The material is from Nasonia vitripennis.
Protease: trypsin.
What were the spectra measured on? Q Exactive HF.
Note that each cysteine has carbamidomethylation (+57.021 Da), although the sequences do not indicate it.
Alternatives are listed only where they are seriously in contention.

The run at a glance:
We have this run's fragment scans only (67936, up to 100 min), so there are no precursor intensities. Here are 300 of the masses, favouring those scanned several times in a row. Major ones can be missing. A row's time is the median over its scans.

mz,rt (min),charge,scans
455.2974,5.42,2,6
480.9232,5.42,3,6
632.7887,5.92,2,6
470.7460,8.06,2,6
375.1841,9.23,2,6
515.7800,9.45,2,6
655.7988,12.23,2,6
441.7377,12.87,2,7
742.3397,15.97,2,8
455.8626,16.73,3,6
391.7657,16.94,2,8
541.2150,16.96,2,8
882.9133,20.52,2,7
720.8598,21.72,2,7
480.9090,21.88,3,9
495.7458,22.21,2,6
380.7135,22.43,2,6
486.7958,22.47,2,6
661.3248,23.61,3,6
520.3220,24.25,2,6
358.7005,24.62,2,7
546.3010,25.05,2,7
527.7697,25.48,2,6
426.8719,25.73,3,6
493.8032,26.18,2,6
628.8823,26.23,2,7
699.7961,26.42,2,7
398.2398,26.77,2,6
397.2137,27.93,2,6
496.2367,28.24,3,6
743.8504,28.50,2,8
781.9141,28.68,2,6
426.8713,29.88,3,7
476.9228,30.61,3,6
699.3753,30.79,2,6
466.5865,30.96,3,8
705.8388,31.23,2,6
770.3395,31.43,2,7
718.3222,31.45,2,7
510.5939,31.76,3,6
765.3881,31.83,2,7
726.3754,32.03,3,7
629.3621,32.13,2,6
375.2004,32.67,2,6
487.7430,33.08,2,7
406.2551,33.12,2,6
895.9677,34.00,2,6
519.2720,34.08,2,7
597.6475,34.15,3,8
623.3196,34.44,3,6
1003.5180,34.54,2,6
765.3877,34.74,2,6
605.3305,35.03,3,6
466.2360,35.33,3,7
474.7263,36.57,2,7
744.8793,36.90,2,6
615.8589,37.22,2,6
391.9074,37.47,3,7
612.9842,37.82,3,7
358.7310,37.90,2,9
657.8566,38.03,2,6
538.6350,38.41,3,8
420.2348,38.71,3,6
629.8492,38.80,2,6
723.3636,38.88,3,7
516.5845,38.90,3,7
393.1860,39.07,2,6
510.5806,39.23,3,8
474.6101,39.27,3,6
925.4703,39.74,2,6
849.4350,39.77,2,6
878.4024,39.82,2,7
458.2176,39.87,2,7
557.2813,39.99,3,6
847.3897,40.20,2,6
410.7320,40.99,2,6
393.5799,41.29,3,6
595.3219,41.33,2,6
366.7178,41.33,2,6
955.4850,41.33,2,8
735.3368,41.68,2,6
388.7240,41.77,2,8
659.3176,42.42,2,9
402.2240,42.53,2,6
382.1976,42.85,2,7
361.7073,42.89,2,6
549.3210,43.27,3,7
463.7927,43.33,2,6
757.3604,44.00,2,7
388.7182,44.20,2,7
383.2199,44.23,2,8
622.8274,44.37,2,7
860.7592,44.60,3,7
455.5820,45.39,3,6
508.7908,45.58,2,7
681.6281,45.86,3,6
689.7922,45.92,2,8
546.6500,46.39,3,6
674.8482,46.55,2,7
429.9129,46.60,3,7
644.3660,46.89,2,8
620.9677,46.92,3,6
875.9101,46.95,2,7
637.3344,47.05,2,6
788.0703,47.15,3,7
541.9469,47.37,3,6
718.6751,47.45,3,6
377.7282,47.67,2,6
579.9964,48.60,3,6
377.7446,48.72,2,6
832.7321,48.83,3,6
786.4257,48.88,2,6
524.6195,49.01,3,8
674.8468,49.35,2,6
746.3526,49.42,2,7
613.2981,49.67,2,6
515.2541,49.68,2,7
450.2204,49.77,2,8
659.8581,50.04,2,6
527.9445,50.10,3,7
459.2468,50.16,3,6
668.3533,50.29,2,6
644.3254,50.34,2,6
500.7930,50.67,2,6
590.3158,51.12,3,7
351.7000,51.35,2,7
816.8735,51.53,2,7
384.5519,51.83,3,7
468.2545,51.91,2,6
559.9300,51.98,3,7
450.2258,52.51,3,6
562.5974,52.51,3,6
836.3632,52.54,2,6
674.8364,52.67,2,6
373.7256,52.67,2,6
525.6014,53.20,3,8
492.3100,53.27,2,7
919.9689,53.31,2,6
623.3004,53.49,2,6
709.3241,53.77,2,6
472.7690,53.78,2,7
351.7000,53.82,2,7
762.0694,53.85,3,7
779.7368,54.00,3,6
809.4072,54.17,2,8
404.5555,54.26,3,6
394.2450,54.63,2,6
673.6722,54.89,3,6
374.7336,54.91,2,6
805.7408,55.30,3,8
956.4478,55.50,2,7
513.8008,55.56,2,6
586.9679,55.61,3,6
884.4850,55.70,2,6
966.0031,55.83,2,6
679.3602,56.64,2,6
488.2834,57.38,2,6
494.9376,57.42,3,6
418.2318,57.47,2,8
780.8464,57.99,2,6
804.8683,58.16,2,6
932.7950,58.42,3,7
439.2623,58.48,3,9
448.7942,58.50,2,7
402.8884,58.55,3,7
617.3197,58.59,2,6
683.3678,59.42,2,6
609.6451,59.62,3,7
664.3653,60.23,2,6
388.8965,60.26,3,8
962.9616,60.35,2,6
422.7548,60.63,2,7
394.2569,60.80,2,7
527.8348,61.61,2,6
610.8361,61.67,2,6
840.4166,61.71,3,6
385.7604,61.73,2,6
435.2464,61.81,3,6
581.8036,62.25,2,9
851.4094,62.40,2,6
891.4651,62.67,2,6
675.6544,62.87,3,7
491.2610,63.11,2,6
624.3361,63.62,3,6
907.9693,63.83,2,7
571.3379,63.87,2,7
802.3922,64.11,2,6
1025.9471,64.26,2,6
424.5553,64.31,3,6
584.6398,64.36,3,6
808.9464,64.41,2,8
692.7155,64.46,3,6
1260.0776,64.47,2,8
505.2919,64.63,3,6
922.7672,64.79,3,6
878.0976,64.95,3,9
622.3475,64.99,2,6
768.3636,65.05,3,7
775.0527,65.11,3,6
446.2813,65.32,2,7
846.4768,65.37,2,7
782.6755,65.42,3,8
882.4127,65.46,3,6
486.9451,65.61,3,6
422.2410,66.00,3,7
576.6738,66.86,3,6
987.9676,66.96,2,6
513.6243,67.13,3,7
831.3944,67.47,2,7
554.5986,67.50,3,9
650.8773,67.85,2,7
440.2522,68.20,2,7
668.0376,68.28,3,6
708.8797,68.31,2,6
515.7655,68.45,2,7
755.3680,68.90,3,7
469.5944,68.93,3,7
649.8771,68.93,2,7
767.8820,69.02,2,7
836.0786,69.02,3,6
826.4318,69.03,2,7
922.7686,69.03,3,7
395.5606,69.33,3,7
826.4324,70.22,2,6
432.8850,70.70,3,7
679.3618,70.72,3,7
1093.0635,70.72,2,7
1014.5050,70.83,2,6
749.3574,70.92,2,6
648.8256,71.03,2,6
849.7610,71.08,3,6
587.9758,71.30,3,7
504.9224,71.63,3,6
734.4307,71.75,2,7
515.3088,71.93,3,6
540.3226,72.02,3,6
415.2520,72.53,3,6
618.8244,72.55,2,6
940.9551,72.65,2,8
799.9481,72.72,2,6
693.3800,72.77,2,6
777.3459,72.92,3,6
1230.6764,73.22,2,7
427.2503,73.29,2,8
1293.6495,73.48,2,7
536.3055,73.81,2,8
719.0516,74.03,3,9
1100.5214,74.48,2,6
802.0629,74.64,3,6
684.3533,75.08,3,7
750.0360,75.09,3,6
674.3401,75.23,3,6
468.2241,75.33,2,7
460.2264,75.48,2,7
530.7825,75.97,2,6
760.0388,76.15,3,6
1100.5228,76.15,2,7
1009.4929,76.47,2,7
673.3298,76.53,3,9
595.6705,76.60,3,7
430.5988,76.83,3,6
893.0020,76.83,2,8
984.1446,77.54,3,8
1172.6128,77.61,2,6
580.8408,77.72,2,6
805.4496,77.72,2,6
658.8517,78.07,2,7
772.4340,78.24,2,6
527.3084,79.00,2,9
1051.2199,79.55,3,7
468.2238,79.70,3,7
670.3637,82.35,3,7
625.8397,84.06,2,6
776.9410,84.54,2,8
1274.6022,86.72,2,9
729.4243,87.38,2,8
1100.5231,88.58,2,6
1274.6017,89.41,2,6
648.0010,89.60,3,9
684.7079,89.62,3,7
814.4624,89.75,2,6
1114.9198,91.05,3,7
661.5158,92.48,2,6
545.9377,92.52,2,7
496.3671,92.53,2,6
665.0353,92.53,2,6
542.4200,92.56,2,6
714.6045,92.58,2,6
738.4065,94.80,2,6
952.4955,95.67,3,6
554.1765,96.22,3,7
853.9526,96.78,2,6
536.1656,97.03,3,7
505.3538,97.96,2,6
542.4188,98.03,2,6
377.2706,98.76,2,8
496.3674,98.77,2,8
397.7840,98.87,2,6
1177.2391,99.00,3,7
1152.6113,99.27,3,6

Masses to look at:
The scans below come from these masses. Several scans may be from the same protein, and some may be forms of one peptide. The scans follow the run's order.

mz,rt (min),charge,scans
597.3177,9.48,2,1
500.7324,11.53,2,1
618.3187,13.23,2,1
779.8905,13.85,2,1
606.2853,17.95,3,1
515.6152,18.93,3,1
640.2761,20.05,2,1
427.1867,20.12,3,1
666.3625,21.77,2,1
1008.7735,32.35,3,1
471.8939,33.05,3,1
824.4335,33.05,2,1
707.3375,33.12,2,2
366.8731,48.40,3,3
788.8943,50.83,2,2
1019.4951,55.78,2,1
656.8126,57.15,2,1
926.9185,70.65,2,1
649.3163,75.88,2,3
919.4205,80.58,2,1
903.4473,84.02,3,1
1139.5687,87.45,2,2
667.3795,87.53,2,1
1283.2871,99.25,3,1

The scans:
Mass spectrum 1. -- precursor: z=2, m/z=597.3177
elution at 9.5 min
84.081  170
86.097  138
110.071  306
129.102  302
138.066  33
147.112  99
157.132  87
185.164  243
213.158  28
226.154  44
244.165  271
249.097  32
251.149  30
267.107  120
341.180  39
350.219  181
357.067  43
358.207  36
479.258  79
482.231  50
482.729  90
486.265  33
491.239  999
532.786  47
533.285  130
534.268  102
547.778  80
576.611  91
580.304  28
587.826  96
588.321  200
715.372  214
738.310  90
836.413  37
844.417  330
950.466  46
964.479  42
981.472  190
Top hit: VIHETQGANPK [confident, 99%]
From: Dicer-2 (A0A7M7Q6R1)
Peak annotations:
84.081  170 <immonium K-NH3>
86.097  138 <immonium L/I>
110.071  306 <immonium H>
129.102  302 <y1-H2O>
138.066  33 <?>
147.112  99 <y1>
157.132  87 <?>
185.164  243 <a2>
213.158  28 <b2>
226.154  44 <y2-H2O>
244.165  271 <y2>
249.097  32 <int. HE-H2O>
251.149  30 <int. IH>
267.107  120 <int. HE>
341.180  39 <y3-NH3>
350.219  181 <b3>
357.067  43 <?>
358.207  36 <y3>
479.258  79 <b4>
482.231  50 <y9-H2O²⁺>
482.729  90 <y9-NH3²⁺>
486.265  33 <y5>
491.239  999 <y9²⁺>
532.786  47 <?>
533.285  130 <?>
534.268  102 <?>
547.778  80 <y10²⁺>
576.611  91 <?>
580.304  28 <b5>
587.826  96 <?>
588.321  200 <?>
715.372  214 <y7>
738.310  90 <?>
836.413  37 <b8>
844.417  330 <y8>
950.466  46 <b9>
964.479  42 <?>
981.472  190 <y9>

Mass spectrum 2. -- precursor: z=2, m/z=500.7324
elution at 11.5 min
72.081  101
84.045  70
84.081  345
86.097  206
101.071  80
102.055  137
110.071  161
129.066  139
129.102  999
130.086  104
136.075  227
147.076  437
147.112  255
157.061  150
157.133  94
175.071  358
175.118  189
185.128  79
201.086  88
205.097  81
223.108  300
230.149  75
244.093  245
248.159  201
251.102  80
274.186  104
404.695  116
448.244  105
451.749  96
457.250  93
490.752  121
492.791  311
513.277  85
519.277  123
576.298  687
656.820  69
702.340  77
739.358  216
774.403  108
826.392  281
Top hit: SSSYGAAETK [confident, 99%]
From: Phospholipid/glycerol acyltransferase domain-containing protein (100123561, A0A7M7HBF2)
Peak annotations:
72.081  101 <?>
84.045  70 <immonium E-H2O>
84.081  345 <immonium K-NH3>
86.097  206 <?>
101.071  80 <int. GA-CO>
102.055  137 <immonium E>
110.071  161 <?>
129.066  139 <int. GA>
129.102  999 <y1-H2O>
130.086  104 <y1-NH3>
136.075  227 <immonium Y>
147.076  437 <a2>
147.112  255 <y1>
157.061  150 <b2-H2O>
157.133  94 <?>
175.071  358 <b2>
175.118  189 <?>
185.128  79 <?>
201.086  88 <int. AE>
205.097  81 <?>
223.108  300 <int. SY-CO>
230.149  75 <y2-H2O>
244.093  245 <b3-H2O>
248.159  201 <y2>
251.102  80 <int. SY>
274.186  104 <?>
404.695  116 <y8-H2O²⁺>
448.244  105 <y4>
451.749  96 <?>
457.250  93 <?>
490.752  121 <?>
492.791  311 <?>
513.277  85 <?>
519.277  123 <y5>
576.298  687 <y6>
656.820  69 <?>
702.340  77 <?>
739.358  216 <y7>
774.403  108 <?>
826.392  281 <y8>

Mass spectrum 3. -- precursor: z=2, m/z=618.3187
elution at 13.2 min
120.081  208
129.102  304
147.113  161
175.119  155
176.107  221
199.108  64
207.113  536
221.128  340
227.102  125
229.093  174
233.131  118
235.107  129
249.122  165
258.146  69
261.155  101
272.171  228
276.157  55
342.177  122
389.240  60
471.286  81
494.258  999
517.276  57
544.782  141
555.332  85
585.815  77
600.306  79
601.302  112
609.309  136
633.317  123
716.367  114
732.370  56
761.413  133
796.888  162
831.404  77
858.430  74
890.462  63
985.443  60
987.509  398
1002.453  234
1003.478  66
Top hit: FTPEKAEASQK [confident, 99%]
From: Phospholipid/glycerol acyltransferase domain-containing protein (100123561, A0A7M7HBF2)
Peak annotations:
120.081  208 <immonium F>
129.102  304 <y1-H2O>
147.113  161 <y1>
175.119  155 <?>
176.107  221 <?>
199.108  64 <int. TP>
207.113  536 <?>
221.128  340 <a2>
227.102  125 <int. PE>
229.093  174 <?>
233.131  118 <?>
235.107  129 <?>
249.122  165 <b2>
258.146  69 <y2-NH3>
261.155  101 <?>
272.171  228 <?>
276.157  55 <?>
342.177  122 <?>
389.240  60 <?>
471.286  81 <?>
494.258  999 <y9²⁺>
517.276  57 <?>
544.782  141 <y10²⁺>
555.332  85 <?>
585.815  77 <?>
600.306  79 <?>
601.302  112 <?>
609.309  136 <prec-H2O²⁺>
633.317  123 <y6>
716.367  114 <?>
732.370  56 <?>
761.413  133 <y7>
796.888  162 <?>
831.404  77 <?>
858.430  74 <?>
890.462  63 <y8>
985.443  60 <?>
987.509  398 <y9>
1002.453  234 <?>
1003.478  66 <?>

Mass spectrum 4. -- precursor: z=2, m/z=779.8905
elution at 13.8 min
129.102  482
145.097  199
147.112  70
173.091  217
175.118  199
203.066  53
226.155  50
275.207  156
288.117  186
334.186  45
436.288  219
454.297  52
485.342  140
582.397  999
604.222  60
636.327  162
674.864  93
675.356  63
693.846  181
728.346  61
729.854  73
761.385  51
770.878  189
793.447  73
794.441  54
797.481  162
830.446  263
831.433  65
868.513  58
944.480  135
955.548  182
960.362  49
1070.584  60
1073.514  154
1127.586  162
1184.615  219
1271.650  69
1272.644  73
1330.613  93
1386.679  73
Top hit: TADSGGDSASQPPIKK [confident, 99%]
From: E3 ubiquitin protein ligase (A0A7M7HCZ5)
Peak annotations:
129.102  482 <y1-H2O>
145.097  199 <a2>
147.112  70 <y1>
173.091  217 <b2>
175.118  199 <?>
203.066  53 <int. DS>
226.155  50 <?>
275.207  156 <y2>
288.117  186 <b3>
334.186  45 <?>
436.288  219 <int. PPIK>
454.297  52 <?>
485.342  140 <y4>
582.397  999 <y5>
604.222  60 <b7>
636.327  162 <y13²⁺>
674.864  93 <?>
675.356  63 <?>
693.846  181 <y14²⁺>
728.346  61 <?>
729.854  73 <?>
761.385  51 <?>
770.878  189 <prec-H2O²⁺>
793.447  73 <?>
794.441  54 <?>
797.481  162 <y7>
830.446  263 <?>
831.433  65 <?>
868.513  58 <y8>
944.480  135 <?>
955.548  182 <y9>
960.362  49 <b11-NH3>
1070.584  60 <y10>
1073.514  154 <?>
1127.586  162 <y11>
1184.615  219 <y12>
1271.650  69 <y13>
1272.644  73 <y13 M+1>
1330.613  93 <?>
1386.679  73 <y14>

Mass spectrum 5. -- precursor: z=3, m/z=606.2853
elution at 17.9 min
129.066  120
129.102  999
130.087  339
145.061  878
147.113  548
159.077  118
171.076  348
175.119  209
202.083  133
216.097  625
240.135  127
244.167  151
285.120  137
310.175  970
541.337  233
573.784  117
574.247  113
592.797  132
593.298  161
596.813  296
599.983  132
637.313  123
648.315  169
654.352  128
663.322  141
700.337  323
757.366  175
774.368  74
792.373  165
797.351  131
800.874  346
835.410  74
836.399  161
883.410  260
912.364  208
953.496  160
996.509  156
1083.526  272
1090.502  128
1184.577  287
Top hit: none found

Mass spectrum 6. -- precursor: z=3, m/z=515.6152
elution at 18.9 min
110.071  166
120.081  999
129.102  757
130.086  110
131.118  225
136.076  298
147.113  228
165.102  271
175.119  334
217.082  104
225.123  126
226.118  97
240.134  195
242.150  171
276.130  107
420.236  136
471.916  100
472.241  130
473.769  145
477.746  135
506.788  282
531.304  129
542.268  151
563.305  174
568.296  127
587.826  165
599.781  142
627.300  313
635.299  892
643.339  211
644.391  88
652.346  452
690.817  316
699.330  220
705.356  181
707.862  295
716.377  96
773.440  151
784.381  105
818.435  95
Top hit: LQELDKLHQQHR [confident, 99%]
From: E3 ubiquitin protein ligase (A0A7M7HCZ5)
Peak annotations:
110.071  166 <immonium H>
120.081  999 <?>
129.102  757 <?>
130.086  110 <?>
131.118  225 <?>
136.076  298 <?>
147.113  228 <?>
165.102  271 <?>
175.119  334 <y1>
217.082  104 <?>
225.123  126 <b2-NH3>
226.118  97 <?>
240.134  195 <?>
242.150  171 <b2>
276.130  107 <?>
420.236  136 <?>
471.916  100 <?>
472.241  130 <?>
473.769  145 <y7²⁺>
477.746  135 <?>
506.788  282 <?>
531.304  129 <?>
542.268  151 <?>
563.305  174 <?>
568.296  127 <y4>
587.826  165 <y9²⁺>
599.781  142 <?>
627.300  313 <?>
635.299  892 <?>
643.339  211 <y10-H2O²⁺>
644.391  88 <?>
652.346  452 <y10²⁺>
690.817  316 <?>
699.330  220 <?>
705.356  181 <y5>
707.862  295 <y11-NH3²⁺>
716.377  96 <y11²⁺>
773.440  151 <?>
784.381  105 <?>
818.435  95 <y6>

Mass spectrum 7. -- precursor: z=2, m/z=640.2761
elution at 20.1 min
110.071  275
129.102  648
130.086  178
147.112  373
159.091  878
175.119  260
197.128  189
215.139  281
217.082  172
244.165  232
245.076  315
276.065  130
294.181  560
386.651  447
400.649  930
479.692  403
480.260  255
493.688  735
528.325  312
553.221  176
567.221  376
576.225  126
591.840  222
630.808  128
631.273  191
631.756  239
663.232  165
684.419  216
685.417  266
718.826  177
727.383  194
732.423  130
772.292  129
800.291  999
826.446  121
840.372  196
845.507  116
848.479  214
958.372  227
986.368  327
Top hit: RCECGHWFK [confident, 99%]
From: Uncharacterized protein (100114898, A0A7M6UM73)
Peak annotations:
110.071  275 <immonium H>
129.102  648 <y1-H2O>
130.086  178 <y1-NH3>
147.112  373 <y1>
159.091  878 <immonium W>
175.119  260 <?>
197.128  189 <?>
215.139  281 <?>
217.082  172 <?>
244.165  232 <?>
245.076  315 <?>
276.065  130 <?>
294.181  560 <y2>
386.651  447 <?>
400.649  930 <b6²⁺>
479.692  403 <?>
480.260  255 <y3>
493.688  735 <b7²⁺>
528.325  312 <?>
553.221  176 <y8-H2O²⁺>
567.221  376 <b8²⁺>
576.225  126 <?>
591.840  222 <?>
630.808  128 <?>
631.273  191 <prec-H2O²⁺>
631.756  239 <prec-NH3²⁺>
663.232  165 <b5>
684.419  216 <?>
685.417  266 <?>
718.826  177 <?>
727.383  194 <?>
732.423  130 <?>
772.292  129 <a6>
800.291  999 <b6>
826.446  121 <?>
840.372  196 <?>
845.507  116 <?>
848.479  214 <?>
958.372  227 <a7>
986.368  327 <b7>

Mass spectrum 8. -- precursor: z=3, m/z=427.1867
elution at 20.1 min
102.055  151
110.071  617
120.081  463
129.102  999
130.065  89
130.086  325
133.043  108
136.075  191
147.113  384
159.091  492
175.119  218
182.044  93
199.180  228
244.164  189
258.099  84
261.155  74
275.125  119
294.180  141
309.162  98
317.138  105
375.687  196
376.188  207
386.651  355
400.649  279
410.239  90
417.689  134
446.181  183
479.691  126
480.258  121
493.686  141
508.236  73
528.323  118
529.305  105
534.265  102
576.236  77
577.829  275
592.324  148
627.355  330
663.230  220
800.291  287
The same neutral mass as scan 7, at another charge and at about the same time. Recurring here: that scan's b5, b6, b6²⁺, b7²⁺, y1, y2 and y3.
Top hit: RCECGHWFK [confident, 99%]
From: Uncharacterized protein (100114898, A0A7M6UM73)
Peak annotations:
102.055  151 <immonium E>
110.071  617 <immonium H>
120.081  463 <immonium F>
129.102  999 <y1-H2O>
130.065  89 <?>
130.086  325 <y1-NH3>
133.043  108 <immonium C(cam)>
136.075  191 <?>
147.113  384 <y1>
159.091  492 <immonium W>
175.119  218 <?>
182.044  93 <?>
199.180  228 <?>
244.164  189 <?>
258.099  84 <?>
261.155  74 <?>
275.125  119 <?>
294.180  141 <y2>
309.162  98 <y4²⁺>
317.138  105 <b2>
375.687  196 <?>
376.188  207 <?>
386.651  355 <?>
400.649  279 <b6²⁺>
410.239  90 <?>
417.689  134 <y6²⁺>
446.181  183 <b3>
479.691  126 <?>
480.258  121 <y3>
493.686  141 <b7²⁺>
508.236  73 <?>
528.323  118 <?>
529.305  105 <?>
534.265  102 <?>
576.236  77 <?>
577.829  275 <?>
592.324  148 <?>
627.355  330 <?>
663.230  220 <b5>
800.291  287 <b6>

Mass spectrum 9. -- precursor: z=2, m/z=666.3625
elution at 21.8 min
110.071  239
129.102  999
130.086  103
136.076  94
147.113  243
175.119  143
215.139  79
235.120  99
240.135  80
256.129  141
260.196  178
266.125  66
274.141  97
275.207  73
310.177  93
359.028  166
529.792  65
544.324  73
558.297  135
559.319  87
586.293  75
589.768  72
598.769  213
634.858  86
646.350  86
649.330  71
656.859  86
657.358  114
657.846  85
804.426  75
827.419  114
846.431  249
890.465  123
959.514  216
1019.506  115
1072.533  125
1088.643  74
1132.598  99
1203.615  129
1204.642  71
Top hit: KAIESAQSAADLK [confident, 99%]
From: E3 ubiquitin protein ligase (A0A7M7HCZ5)
Peak annotations:
110.071  239 <?>
129.102  999 <y1-H2O>
130.086  103 <y1-NH3>
136.076  94 <?>
147.113  243 <y1>
175.119  143 <?>
215.139  79 <?>
235.120  99 <?>
240.135  80 <?>
256.129  141 <?>
260.196  178 <y2>
266.125  66 <?>
274.141  97 <?>
275.207  73 <?>
310.177  93 <?>
359.028  166 <?>
529.792  65 <?>
544.324  73 <?>
558.297  135 <?>
559.319  87 <?>
586.293  75 <?>
589.768  72 <?>
598.769  213 <?>
634.858  86 <?>
646.350  86 <?>
649.330  71 <?>
656.859  86 <?>
657.358  114 <prec-H2O²⁺>
657.846  85 <prec-NH3²⁺>
804.426  75 <?>
827.419  114 <?>
846.431  249 <?>
890.465  123 <y9>
959.514  216 <?>
1019.506  115 <y10>
1072.533  125 <b11>
1088.643  74 <?>
1132.598  99 <y11>
1203.615  129 <y12>
1204.642  71 <?>

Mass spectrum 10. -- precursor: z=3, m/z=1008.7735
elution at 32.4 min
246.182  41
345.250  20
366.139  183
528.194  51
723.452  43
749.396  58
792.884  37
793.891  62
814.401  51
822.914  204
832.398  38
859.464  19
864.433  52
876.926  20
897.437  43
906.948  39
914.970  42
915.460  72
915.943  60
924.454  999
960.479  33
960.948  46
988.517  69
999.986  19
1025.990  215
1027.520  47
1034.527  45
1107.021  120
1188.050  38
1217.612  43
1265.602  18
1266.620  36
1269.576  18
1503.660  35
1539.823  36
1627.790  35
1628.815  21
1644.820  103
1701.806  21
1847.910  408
Top hit: unidentified

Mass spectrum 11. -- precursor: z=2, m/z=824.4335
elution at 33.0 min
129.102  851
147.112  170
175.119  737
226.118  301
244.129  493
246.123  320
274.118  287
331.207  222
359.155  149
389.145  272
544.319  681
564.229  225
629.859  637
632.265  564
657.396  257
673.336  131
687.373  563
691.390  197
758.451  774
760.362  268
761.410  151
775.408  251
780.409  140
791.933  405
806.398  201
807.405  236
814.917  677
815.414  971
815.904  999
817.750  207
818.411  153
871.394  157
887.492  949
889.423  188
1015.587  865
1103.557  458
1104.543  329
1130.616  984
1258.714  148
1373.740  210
Top hit: SWDKDKETIGAQIR selected as M+1 [confident, 99%]
From: Phospholipid/glycerol acyltransferase domain-containing protein (100123561, A0A7M7HBF2)
Peak annotations:
129.102  851 <?>
147.112  170 <?>
175.119  737 <y1>
226.118  301 <?>
244.129  493 <int. DK>
246.123  320 <a2>
274.118  287 <b2>
331.207  222 <?>
359.155  149 <int. DKD>
389.145  272 <b3>
544.319  681 <y5>
564.229  225 <?>
629.859  637 <y11²⁺>
632.265  564 <b5>
657.396  257 <?>
673.336  131 <?>
687.373  563 <y12²⁺>
691.390  197 <?>
758.451  774 <y7>
760.362  268 <b6>
761.410  151 <?>
775.408  251 <?>
780.409  140 <y13²⁺>
791.933  405 <?>
806.398  201 <?>
807.405  236 <?>
814.917  677 <prec-H2O²⁺>
815.414  971 <prec-NH3²⁺>
815.904  999 <?>
817.750  207 <?>
818.411  153 <?>
871.394  157 <b7-H2O>
887.492  949 <y8>
889.423  188 <?>
1015.587  865 <y9>
1103.557  458 <?>
1104.543  329 <?>
1130.616  984 <y10>
1258.714  148 <y11>
1373.740  210 <y12>

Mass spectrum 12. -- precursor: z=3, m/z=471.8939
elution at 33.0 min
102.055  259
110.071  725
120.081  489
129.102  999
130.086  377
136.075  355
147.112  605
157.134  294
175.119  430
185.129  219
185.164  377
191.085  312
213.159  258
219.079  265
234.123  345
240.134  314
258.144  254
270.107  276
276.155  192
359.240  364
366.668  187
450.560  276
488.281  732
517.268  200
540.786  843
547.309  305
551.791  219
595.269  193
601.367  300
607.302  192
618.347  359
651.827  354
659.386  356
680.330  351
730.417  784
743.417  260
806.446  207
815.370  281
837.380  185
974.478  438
Top hit: M(ox)ADPLDHATGIEK [confident, 99%]
From: Uncharacterized protein (100114898, A0A7M6UM73)
Peak annotations:
102.055  259 <immonium E>
110.071  725 <immonium H>
120.081  489 <?>
129.102  999 <y1-H2O>
130.086  377 <y1-NH3>
136.075  355 <?>
147.112  605 <y1>
157.134  294 <?>
175.119  430 <?>
185.129  219 <?>
185.164  377 <?>
191.085  312 <a2>
213.159  258 <?>
219.079  265 <b2>
234.123  345 <?>
240.134  314 <?>
258.144  254 <y2-H2O>
270.107  276 <b3-CH4SO>
276.155  192 <y2>
359.240  364 <?>
366.668  187 <?>
450.560  276 <prec-CH4SO³⁺>
488.281  732 <?>
517.268  200 <?>
540.786  843 <y10²⁺>
547.309  305 <y5>
551.791  219 <?>
595.269  193 <b6-CH4SO>
601.367  300 <?>
607.302  192 <?>
618.347  359 <y6>
651.827  354 <?>
659.386  356 <?>
680.330  351 <?>
730.417  784 <?>
743.417  260 <?>
806.446  207 <?>
815.370  281 <?>
837.380  185 <?>
974.478  438 <?>

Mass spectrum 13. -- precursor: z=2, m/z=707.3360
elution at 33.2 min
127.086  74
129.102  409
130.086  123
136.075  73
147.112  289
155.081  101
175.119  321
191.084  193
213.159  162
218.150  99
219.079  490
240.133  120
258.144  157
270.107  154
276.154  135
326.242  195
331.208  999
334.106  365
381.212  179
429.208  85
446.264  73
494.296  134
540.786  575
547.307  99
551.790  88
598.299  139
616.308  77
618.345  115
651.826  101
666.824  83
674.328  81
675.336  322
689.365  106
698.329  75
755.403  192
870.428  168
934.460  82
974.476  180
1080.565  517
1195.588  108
Same neutral mass as scan 12, in a different charge state and at about the same time. The peaks in common include that scan's b2, y1, y2, y5, y6 and y10²⁺.
Top hit: M(ox)ADPLDHATGIEK [confident, 99%]
From: Uncharacterized protein (100114898, A0A7M6UM73)
Peak annotations:
127.086  74 <?>
129.102  409 <y1-H2O>
130.086  123 <y1-NH3>
136.075  73 <?>
147.112  289 <y1>
155.081  101 <b2-CH4SO>
175.119  321 <?>
191.084  193 <a2>
213.159  162 <?>
218.150  99 <?>
219.079  490 <b2>
240.133  120 <?>
258.144  157 <y2-H2O>
270.107  154 <b3-CH4SO>
276.154  135 <y2>
326.242  195 <?>
331.208  999 <?>
334.106  365 <b3>
381.212  179 <?>
429.208  85 <?>
446.264  73 <y4>
494.296  134 <?>
540.786  575 <y10²⁺>
547.307  99 <y5>
551.790  88 <?>
598.299  139 <y11²⁺>
616.308  77 <?>
618.345  115 <y6>
651.826  101 <?>
666.824  83 <?>
674.328  81 <?>
675.336  322 <prec-CH4SO²⁺>
689.365  106 <?>
698.329  75 <prec-H2O²⁺>
755.403  192 <y7>
870.428  168 <y8>
934.460  82 <?>
974.476  180 <?>
1080.565  517 <y10>
1195.588  108 <y11>

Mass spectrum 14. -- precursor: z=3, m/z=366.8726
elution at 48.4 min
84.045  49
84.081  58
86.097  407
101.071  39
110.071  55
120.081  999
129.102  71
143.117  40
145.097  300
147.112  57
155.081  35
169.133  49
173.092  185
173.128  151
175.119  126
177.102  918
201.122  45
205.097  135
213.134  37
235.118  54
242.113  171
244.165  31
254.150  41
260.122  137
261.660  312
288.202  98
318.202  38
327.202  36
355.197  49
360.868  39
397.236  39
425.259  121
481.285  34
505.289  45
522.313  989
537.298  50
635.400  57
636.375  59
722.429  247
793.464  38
Top hit: GFTASIPHLR [confident, 99%]
From: Phospholipid/glycerol acyltransferase domain-containing protein (100123561, A0A7M7HBF2)
Peak annotations:
84.045  49 <?>
84.081  58 <?>
86.097  407 <immonium L/I>
101.071  39 <?>
110.071  55 <immonium H>
120.081  999 <immonium F>
129.102  71 <?>
143.117  40 <?>
145.097  300 <int. TA-CO>
147.112  57 <?>
155.081  35 <int. TA-H2O>
169.133  49 <?>
173.092  185 <int. TA>
173.128  151 <int. SI-CO>
175.119  126 <y1>
177.102  918 <a2>
201.122  45 <int. SI>
205.097  135 <b2>
213.134  37 <y3²⁺>
235.118  54 <int. PH>
242.113  171 <int. TAS-H2O>
244.165  31 <?>
254.150  41 <?>
260.122  137 <int. TAS>
261.660  312 <y4²⁺>
288.202  98 <y2>
318.202  38 <y5²⁺>
327.202  36 <?>
355.197  49 <?>
360.868  39 <prec-H2O³⁺>
397.236  39 <y7²⁺>
425.259  121 <y3>
481.285  34 <?>
505.289  45 <y4-NH3>
522.313  989 <y4>
537.298  50 <?>
635.400  57 <y5>
636.375  59 <?>
722.429  247 <y6>
793.464  38 <y7>

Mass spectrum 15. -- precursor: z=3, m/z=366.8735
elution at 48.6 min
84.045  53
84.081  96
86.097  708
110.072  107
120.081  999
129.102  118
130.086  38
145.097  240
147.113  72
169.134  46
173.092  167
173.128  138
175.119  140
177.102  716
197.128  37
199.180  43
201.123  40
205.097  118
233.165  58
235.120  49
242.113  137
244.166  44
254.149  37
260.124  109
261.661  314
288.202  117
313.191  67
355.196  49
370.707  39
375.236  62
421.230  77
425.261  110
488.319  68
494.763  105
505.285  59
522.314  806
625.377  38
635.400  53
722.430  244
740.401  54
The same precursor as scan 14 and at about the same time. The peaks in common include scan 14's b2, y1, y2, y3, y4, y4²⁺, y5 and y6.
Top hit: GFTASIPHLR [confident, 99%]
From: Phospholipid/glycerol acyltransferase domain-containing protein (100123561, A0A7M7HBF2)
Peak annotations:
84.045  53 <?>
84.081  96 <?>
86.097  708 <immonium L/I>
110.072  107 <immonium H>
120.081  999 <immonium F>
129.102  118 <?>
130.086  38 <?>
145.097  240 <int. TA-CO>
147.113  72 <?>
169.134  46 <?>
173.092  167 <int. TA>
173.128  138 <int. SI-CO>
175.119  140 <y1>
177.102  716 <a2>
197.128  37 <?>
199.180  43 <?>
201.123  40 <int. SI>
205.097  118 <b2>
233.165  58 <?>
235.120  49 <int. PH>
242.113  137 <int. TAS-H2O>
244.166  44 <?>
254.149  37 <?>
260.124  109 <int. TAS>
261.661  314 <y4²⁺>
288.202  117 <y2>
313.191  67 <?>
355.196  49 <?>
370.707  39 <?>
375.236  62 <?>
421.230  77 <?>
425.261  110 <y3>
488.319  68 <?>
494.763  105 <?>
505.285  59 <y4-NH3>
522.314  806 <y4>
625.377  38 <?>
635.400  53 <y5>
722.430  244 <y6>
740.401  54 <?>
Probably mixed in: IFTDHLLSR (3+), giving y3 375.24, y4 488.32, y5 625.38, y6 740.40

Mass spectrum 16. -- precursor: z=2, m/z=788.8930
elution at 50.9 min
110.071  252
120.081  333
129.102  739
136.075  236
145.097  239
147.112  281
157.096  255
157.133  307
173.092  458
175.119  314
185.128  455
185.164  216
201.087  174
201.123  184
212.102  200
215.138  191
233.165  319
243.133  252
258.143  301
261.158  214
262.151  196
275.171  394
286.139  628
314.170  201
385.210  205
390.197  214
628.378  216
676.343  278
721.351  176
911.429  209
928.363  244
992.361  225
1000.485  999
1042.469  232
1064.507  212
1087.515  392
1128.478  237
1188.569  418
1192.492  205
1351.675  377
Top hit: LFQTSPDCPVAVSR [confident, 99%]
From: Serine/threonine-protein kinase TOR (A0A7M7H973)
Peak annotations:
110.071  252 <?>
120.081  333 <immonium F>
129.102  739 <?>
136.075  236 <?>
145.097  239 <?>
147.112  281 <?>
157.096  255 <?>
157.133  307 <?>
173.092  458 <?>
175.119  314 <y1>
185.128  455 <?>
185.164  216 <?>
201.087  174 <?>
201.123  184 <?>
212.102  200 <?>
215.138  191 <?>
233.165  319 <a2>
243.133  252 <?>
258.143  301 <int. AVS>
261.158  214 <b2>
262.151  196 <y2>
275.171  394 <?>
286.139  628 <int. TSP>
314.170  201 <?>
385.210  205 <?>
390.197  214 <?>
628.378  216 <y6>
676.343  278 <?>
721.351  176 <?>
911.429  209 <?>
928.363  244 <?>
992.361  225 <?>
1000.485  999 <y9>
1042.469  232 <?>
1064.507  212 <?>
1087.515  392 <y10>
1128.478  237 <?>
1188.569  418 <y11>
1192.492  205 <?>
1351.675  377 <?>

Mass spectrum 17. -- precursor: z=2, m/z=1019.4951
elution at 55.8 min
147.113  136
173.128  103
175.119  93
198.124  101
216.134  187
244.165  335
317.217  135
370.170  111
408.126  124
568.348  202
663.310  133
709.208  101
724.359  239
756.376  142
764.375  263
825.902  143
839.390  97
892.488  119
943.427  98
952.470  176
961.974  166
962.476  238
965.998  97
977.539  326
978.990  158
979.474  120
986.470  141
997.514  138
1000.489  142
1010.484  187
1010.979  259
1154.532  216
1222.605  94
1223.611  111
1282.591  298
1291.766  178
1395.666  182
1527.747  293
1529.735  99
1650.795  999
Top hit: NGSKPSAIQSDIDEGLYSR selected as M+1 [probable, 90%]
From: E1 ubiquitin-activating enzyme (A0A7M7T829)
Peak annotations:
147.113  136 <?>
173.128  103 <?>
175.119  93 <y1>
198.124  101 <?>
216.134  187 <?>
244.165  335 <?>
317.217  135 <?>
370.170  111 <b4-NH3>
408.126  124 <?>
568.348  202 <?>
663.310  133 <?>
709.208  101 <?>
724.359  239 <y6>
756.376  142 <?>
764.375  263 <?>
825.902  143 <y15²⁺>
839.390  97 <y7>
892.488  119 <?>
943.427  98 <?>
952.470  176 <y8>
961.974  166 <y18²⁺>
962.476  238 <y18²⁺ M+1>
965.998  97 <?>
977.539  326 <?>
978.990  158 <?>
979.474  120 <?>
986.470  141 <?>
997.514  138 <?>
1000.489  142 <?>
1010.484  187 <prec-NH3²⁺>
1010.979  259 <prec-NH3²⁺ M+1>
1154.532  216 <y10>
1222.605  94 <?>
1223.611  111 <?>
1282.591  298 <y11>
1291.766  178 <?>
1395.666  182 <y12>
1527.747  293 <?>
1529.735  99 <?>
1650.795  999 <y15>

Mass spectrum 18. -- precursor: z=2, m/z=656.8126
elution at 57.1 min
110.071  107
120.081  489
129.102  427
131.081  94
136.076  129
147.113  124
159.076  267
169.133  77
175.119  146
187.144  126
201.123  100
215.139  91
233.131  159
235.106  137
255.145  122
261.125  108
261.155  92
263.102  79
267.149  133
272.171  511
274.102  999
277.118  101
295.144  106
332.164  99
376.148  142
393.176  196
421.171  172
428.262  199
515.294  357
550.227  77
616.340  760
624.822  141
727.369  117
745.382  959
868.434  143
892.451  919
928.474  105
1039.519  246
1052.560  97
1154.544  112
Top hit: TGDFFETSGVPR [confident, 99%]
From: Phospholipid/glycerol acyltransferase domain-containing protein (100123561, A0A7M7HBF2)
Peak annotations:
110.071  107 <?>
120.081  489 <immonium F>
129.102  427 <?>
131.081  94 <a2>
136.076  129 <?>
147.113  124 <?>
159.076  267 <b2>
169.133  77 <?>
175.119  146 <y1>
187.144  126 <?>
201.123  100 <?>
215.139  91 <?>
233.131  159 <?>
235.106  137 <int. DF-CO>
255.145  122 <y2-NH3>
261.125  108 <?>
261.155  92 <?>
263.102  79 <int. DF>
267.149  133 <int. FF-CO>
272.171  511 <y2>
274.102  999 <b3>
277.118  101 <int. FE>
295.144  106 <int. FF>
332.164  99 <?>
376.148  142 <?>
393.176  196 <a4>
421.171  172 <b4>
428.262  199 <y4>
515.294  357 <y5>
550.227  77 <b5-H2O>
616.340  760 <y6>
624.822  141 <?>
727.369  117 <y7-H2O>
745.382  959 <y7>
868.434  143 <?>
892.451  919 <y8>
928.474  105 <?>
1039.519  246 <y9>
1052.560  97 <?>
1154.544  112 <y10>

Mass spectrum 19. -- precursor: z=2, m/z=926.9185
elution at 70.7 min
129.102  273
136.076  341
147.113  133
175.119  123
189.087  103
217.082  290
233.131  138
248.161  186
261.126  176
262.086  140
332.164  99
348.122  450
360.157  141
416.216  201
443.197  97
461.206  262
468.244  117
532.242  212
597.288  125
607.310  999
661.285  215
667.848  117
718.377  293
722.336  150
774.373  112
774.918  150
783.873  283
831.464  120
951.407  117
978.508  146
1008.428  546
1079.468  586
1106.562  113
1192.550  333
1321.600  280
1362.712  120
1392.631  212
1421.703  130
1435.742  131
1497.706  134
Top hit: AEM(ox)LAELAGNDDPFDTK [confident, 99%]
From: Uncharacterized protein (100114898, A0A7M6UM73)
Peak annotations:
129.102  273 <y1-H2O>
136.076  341 <?>
147.113  133 <y1>
175.119  123 <?>
189.087  103 <int. DT-CO>
217.082  290 <int. DT>
233.131  138 <int. M(ox)L-CO>
248.161  186 <y2>
261.126  176 <int. M(ox)L>
262.086  140 <?>
332.164  99 <int. M(ox)LA>
348.122  450 <b3>
360.157  141 <int. DPF>
416.216  201 <?>
443.197  97 <b4-H2O>
461.206  262 <b4>
468.244  117 <b5-CH4SO>
532.242  212 <b5>
597.288  125 <b6-CH4SO>
607.310  999 <y5>
661.285  215 <b6>
667.848  117 <?>
718.377  293 <?>
722.336  150 <y6>
774.373  112 <b7>
774.918  150 <?>
783.873  283 <?>
831.464  120 <?>
951.407  117 <y8>
978.508  146 <?>
1008.428  546 <y9>
1079.468  586 <y10>
1106.562  113 <?>
1192.550  333 <y11>
1321.600  280 <y12>
1362.712  120 <?>
1392.631  212 <y13>
1421.703  130 <?>
1435.742  131 <?>
1497.706  134 <?>

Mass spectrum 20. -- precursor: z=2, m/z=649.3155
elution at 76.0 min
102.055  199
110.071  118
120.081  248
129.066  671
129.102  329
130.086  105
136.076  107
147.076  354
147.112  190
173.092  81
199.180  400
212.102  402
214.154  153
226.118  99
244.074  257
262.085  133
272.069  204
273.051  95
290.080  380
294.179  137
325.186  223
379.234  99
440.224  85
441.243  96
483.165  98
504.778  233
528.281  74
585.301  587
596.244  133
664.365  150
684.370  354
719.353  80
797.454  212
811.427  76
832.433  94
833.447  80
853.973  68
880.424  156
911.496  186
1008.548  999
Top hit: ECPNLVGSFFK [confident, 99%]
From: Uncharacterized protein (100114898, A0A7M6UM73)
Peak annotations:
102.055  199 <a1>
110.071  118 <?>
120.081  248 <immonium F>
129.066  671 <?>
129.102  329 <y1-H2O>
130.086  105 <y1-NH3>
136.076  107 <?>
147.076  354 <?>
147.112  190 <y1>
173.092  81 <?>
199.180  400 <?>
212.102  402 <int. PN>
214.154  153 <?>
226.118  99 <?>
244.074  257 <?>
262.085  133 <a2>
272.069  204 <b2-H2O>
273.051  95 <?>
290.080  380 <b2>
294.179  137 <y2>
325.186  223 <int. PNL>
379.234  99 <?>
440.224  85 <?>
441.243  96 <y3>
483.165  98 <b4-H2O>
504.778  233 <y9²⁺>
528.281  74 <y4>
585.301  587 <y5>
596.244  133 <b5-H2O>
664.365  150 <?>
684.370  354 <y6>
719.353  80 <?>
797.454  212 <y7>
811.427  76 <?>
832.433  94 <?>
833.447  80 <?>
853.973  68 <?>
880.424  156 <?>
911.496  186 <y8>
1008.548  999 <y9>

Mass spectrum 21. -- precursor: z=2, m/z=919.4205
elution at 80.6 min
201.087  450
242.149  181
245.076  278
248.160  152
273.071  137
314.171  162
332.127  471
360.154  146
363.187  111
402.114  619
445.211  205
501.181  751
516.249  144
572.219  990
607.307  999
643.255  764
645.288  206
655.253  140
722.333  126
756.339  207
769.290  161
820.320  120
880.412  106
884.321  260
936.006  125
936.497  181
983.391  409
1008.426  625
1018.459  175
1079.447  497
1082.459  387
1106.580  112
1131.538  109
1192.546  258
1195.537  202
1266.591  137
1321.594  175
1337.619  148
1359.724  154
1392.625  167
Top hit: AEMLAELAGNDDPFDTK selected as M+1 [confident, 99%]
From: Uncharacterized protein (100114898, A0A7M6UM73)
Peak annotations:
201.087  450 <b2>
242.149  181 <int. LAG>
245.076  278 <?>
248.160  152 <y2>
273.071  137 <?>
314.171  162 <int. LAE>
332.127  471 <b3>
360.154  146 <int. DPF>
363.187  111 <y3>
402.114  619 <?>
445.211  205 <b4>
501.181  751 <?>
516.249  144 <b5>
572.219  990 <?>
607.307  999 <y5>
643.255  764 <?>
645.288  206 <b6>
655.253  140 <?>
722.333  126 <y6>
756.339  207 <?>
769.290  161 <?>
820.320  120 <?>
880.412  106 <?>
884.321  260 <?>
936.006  125 <?>
936.497  181 <?>
983.391  409 <?>
1008.426  625 <y9>
1018.459  175 <?>
1079.447  497 <?>
1082.459  387 <?>
1106.580  112 <?>
1131.538  109 <?>
1192.546  258 <y11>
1195.537  202 <?>
1266.591  137 <?>
1321.594  175 <y12>
1337.619  148 <?>
1359.724  154 <?>
1392.625  167 <y13>

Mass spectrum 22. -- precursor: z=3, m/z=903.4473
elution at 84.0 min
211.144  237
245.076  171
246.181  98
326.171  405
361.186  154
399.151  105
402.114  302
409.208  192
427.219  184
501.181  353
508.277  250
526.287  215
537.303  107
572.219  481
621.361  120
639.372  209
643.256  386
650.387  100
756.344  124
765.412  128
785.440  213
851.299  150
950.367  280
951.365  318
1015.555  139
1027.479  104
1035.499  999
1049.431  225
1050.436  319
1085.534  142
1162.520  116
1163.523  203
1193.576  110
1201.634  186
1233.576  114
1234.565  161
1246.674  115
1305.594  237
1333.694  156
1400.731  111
Top hit: IPLDTVPEGDEAAAQWLHDIYQVK [probable, 90%]
From: Phospholipid/glycerol acyltransferase domain-containing protein (100123561, A0A7M7HBF2)
Peak annotations:
211.144  237 <b2>
245.076  171 <?>
246.181  98 <y2>
326.171  405 <int. PLD>
361.186  154 <?>
399.151  105 <int. PEGD>
402.114  302 <?>
409.208  192 <?>
427.219  184 <int. PLDT>
501.181  353 <?>
508.277  250 <y8²⁺>
526.287  215 <int. PLDTV>
537.303  107 <y4>
572.219  481 <?>
621.361  120 <b6-H2O>
639.372  209 <b6>
643.256  386 <?>
650.387  100 <y5>
756.344  124 <?>
765.412  128 <y6>
785.440  213 <?>
851.299  150 <?>
950.367  280 <?>
951.365  318 <?>
1015.555  139 <y8>
1027.479  104 <?>
1035.499  999 <y18²⁺>
1049.431  225 <?>
1050.436  319 <?>
1085.534  142 <?>
1162.520  116 <?>
1163.523  203 <?>
1193.576  110 <?>
1201.634  186 <y9>
1233.576  114 <?>
1234.565  161 <?>
1246.674  115 <?>
1305.594  237 <?>
1333.694  156 <?>
1400.731  111 <y11>

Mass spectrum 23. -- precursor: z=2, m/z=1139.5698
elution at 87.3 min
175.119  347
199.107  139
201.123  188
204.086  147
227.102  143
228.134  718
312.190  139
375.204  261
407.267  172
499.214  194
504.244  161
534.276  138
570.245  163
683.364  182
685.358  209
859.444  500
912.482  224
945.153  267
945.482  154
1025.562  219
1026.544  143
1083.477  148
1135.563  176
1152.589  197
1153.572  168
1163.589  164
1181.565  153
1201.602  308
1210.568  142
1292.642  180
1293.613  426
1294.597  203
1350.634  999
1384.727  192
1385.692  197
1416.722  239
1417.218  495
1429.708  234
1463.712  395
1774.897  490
Top hit: VQFEPTLIGPISTLEEMDMK [probable, 90%]
From: E3 ubiquitin protein ligase (A0A7M7HCZ5)
Peak annotations:
175.119  347 <?>
199.107  139 <?>
201.123  188 <?>
204.086  147 <?>
227.102  143 <?>
228.134  718 <b2>
312.190  139 <int. PTL>
375.204  261 <b3>
407.267  172 <?>
499.214  194 <?>
504.244  161 <b4>
534.276  138 <?>
570.245  163 <?>
683.364  182 <?>
685.358  209 <?>
859.444  500 <?>
912.482  224 <?>
945.153  267 <?>
945.482  154 <?>
1025.562  219 <?>
1026.544  143 <?>
1083.477  148 <y9>
1135.563  176 <?>
1152.589  197 <?>
1153.572  168 <?>
1163.589  164 <?>
1181.565  153 <?>
1201.602  308 <?>
1210.568  142 <?>
1292.642  180 <?>
1293.613  426 <y11>
1294.597  203 <?>
1350.634  999 <y12>
1384.727  192 <?>
1385.692  197 <?>
1416.722  239 <?>
1417.218  495 <?>
1429.708  234 <?>
1463.712  395 <y13>
1774.897  490 <y16>

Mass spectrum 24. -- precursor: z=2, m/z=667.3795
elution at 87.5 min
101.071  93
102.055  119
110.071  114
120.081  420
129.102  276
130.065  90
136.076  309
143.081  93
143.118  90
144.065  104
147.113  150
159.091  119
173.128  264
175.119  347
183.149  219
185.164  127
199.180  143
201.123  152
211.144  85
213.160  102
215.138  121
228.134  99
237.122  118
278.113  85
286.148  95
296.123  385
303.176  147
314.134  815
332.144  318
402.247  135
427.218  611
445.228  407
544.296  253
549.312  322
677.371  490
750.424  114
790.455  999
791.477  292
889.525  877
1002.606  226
Top hit: (ac)-TSTLVLQFVQR [confident, 99%]
From: Serine/threonine-protein kinase TOR (A0A7M7H973)
Peak annotations:
101.071  93 <immonium Q>
102.055  119 <?>
110.071  114 <?>
120.081  420 <immonium F>
129.102  276 <?>
130.065  90 <?>
136.076  309 <?>
143.081  93 <?>
143.118  90 <?>
144.065  104 <b1>
147.113  150 <?>
159.091  119 <?>
173.128  264 <?>
175.119  347 <y1>
183.149  219 <?>
185.164  127 <int. LV-CO>
199.180  143 <?>
201.123  152 <?>
211.144  85 <?>
213.160  102 <int. LV>
215.138  121 <int. TL>
228.134  99 <int. VQ>
237.122  118 <?>
278.113  85 <?>
286.148  95 <y2-NH3>
296.123  385 <?>
303.176  147 <y2>
314.134  815 <b3-H2O>
332.144  318 <b3>
402.247  135 <y3>
427.218  611 <b4-H2O>
445.228  407 <b4>
544.296  253 <b5>
549.312  322 <y4>
677.371  490 <y5>
750.424  114 <?>
790.455  999 <y6>
791.477  292 <?>
889.525  877 <y7>
1002.606  226 <y8>

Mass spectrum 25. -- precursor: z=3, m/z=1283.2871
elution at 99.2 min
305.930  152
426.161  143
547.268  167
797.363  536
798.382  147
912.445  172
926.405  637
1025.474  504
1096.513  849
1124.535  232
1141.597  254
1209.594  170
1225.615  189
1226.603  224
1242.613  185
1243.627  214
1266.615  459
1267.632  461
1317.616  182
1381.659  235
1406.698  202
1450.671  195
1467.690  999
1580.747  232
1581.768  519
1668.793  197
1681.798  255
Top hit: no confident match

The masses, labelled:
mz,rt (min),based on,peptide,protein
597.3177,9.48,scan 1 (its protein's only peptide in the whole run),VIHETQGANPK,Dicer-2 (A0A7M7Q6R1) (rests on one peptide)
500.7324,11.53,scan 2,SSSYGAAETK,Phospholipid/glycerol acyltransferase domain-containing protein (A0A7M7HBF2)
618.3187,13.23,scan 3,FTPEKAEASQK,Phospholipid/glycerol acyltransferase domain-containing protein (A0A7M7HBF2)
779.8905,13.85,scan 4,TADSGGDSASQPPIKK,E3 ubiquitin protein ligase (A0A7M7HCZ5)
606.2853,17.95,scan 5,unknown,-
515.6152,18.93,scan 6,LQELDKLHQQHR,E3 ubiquitin protein ligase (A0A7M7HCZ5)
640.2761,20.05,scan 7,RCECGHWFK,Uncharacterized protein (A0A7M6UM73)
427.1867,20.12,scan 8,RCECGHWFK,Uncharacterized protein (A0A7M6UM73)
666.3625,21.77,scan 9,KAIESAQSAADLK,E3 ubiquitin protein ligase (A0A7M7HCZ5)
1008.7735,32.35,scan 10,unknown,-
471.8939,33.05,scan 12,M(ox)ADPLDHATGIEK,Uncharacterized protein (A0A7M6UM73)
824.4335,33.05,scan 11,SWDKDKETIGAQIR selected as M+1,Phospholipid/glycerol acyltransferase domain-containing protein (A0A7M7HBF2)
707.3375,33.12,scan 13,M(ox)ADPLDHATGIEK,Uncharacterized protein (A0A7M6UM73)
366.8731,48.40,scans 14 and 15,GFTASIPHLR,Phospholipid/glycerol acyltransferase domain-containing protein (A0A7M7HBF2)
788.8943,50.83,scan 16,LFQTSPDCPVAVSR,Serine/threonine-protein kinase TOR (A0A7M7H973)
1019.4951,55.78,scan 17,NGSKPSAIQSDIDEGLYSR selected as M+1,E1 ubiquitin-activating enzyme (A0A7M7T829)
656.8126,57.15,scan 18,TGDFFETSGVPR,Phospholipid/glycerol acyltransferase domain-containing protein (A0A7M7HBF2)
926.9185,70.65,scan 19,AEM(ox)LAELAGNDDPFDTK,Uncharacterized protein (A0A7M6UM73)
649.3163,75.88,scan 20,ECPNLVGSFFK,Uncharacterized protein (A0A7M6UM73)
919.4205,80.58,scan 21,AEMLAELAGNDDPFDTK selected as M+1,Uncharacterized protein (A0A7M6UM73)
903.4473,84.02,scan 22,IPLDTVPEGDEAAAQWLHDIYQVK,Phospholipid/glycerol acyltransferase domain-containing protein (A0A7M7HBF2)
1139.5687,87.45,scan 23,VQFEPTLIGPISTLEEMDMK,E3 ubiquitin protein ligase (A0A7M7HCZ5)
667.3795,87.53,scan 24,(ac)-TSTLVLQFVQR,Serine/threonine-protein kinase TOR (A0A7M7H973)
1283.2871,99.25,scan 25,unknown,-

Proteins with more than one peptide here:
- Scans 2, 3, 11, 14, 15, 18 and 22: 6 peptides of Phospholipid/glycerol acyltransferase domain-containing protein (100123561, A0A7M7HBF2). These scans cover residues 149-162, 182-192, 212-221, 262-285, 295-306 and 375-384 of its 387 residues.
- Scans 4, 6, 9 and 23: 4 peptides of E3 ubiquitin protein ligase (A0A7M7HCZ5). These scans cover residues 5-40, 315-326 and 821-833 of its 961 residues.
- Scans 7, 8, 12, 13, 19, 20 and 21: 4 peptides of Uncharacterized protein (100114898, A0A7M6UM73). These scans cover residues 29-58, 68-78 and 105-113 of its 122 residues.
- Scans 16 and 24: 2 peptides of Serine/threonine-protein kinase TOR (A0A7M7H973). These scans cover residues 2-12 and 1072-1085 of its 2478 residues.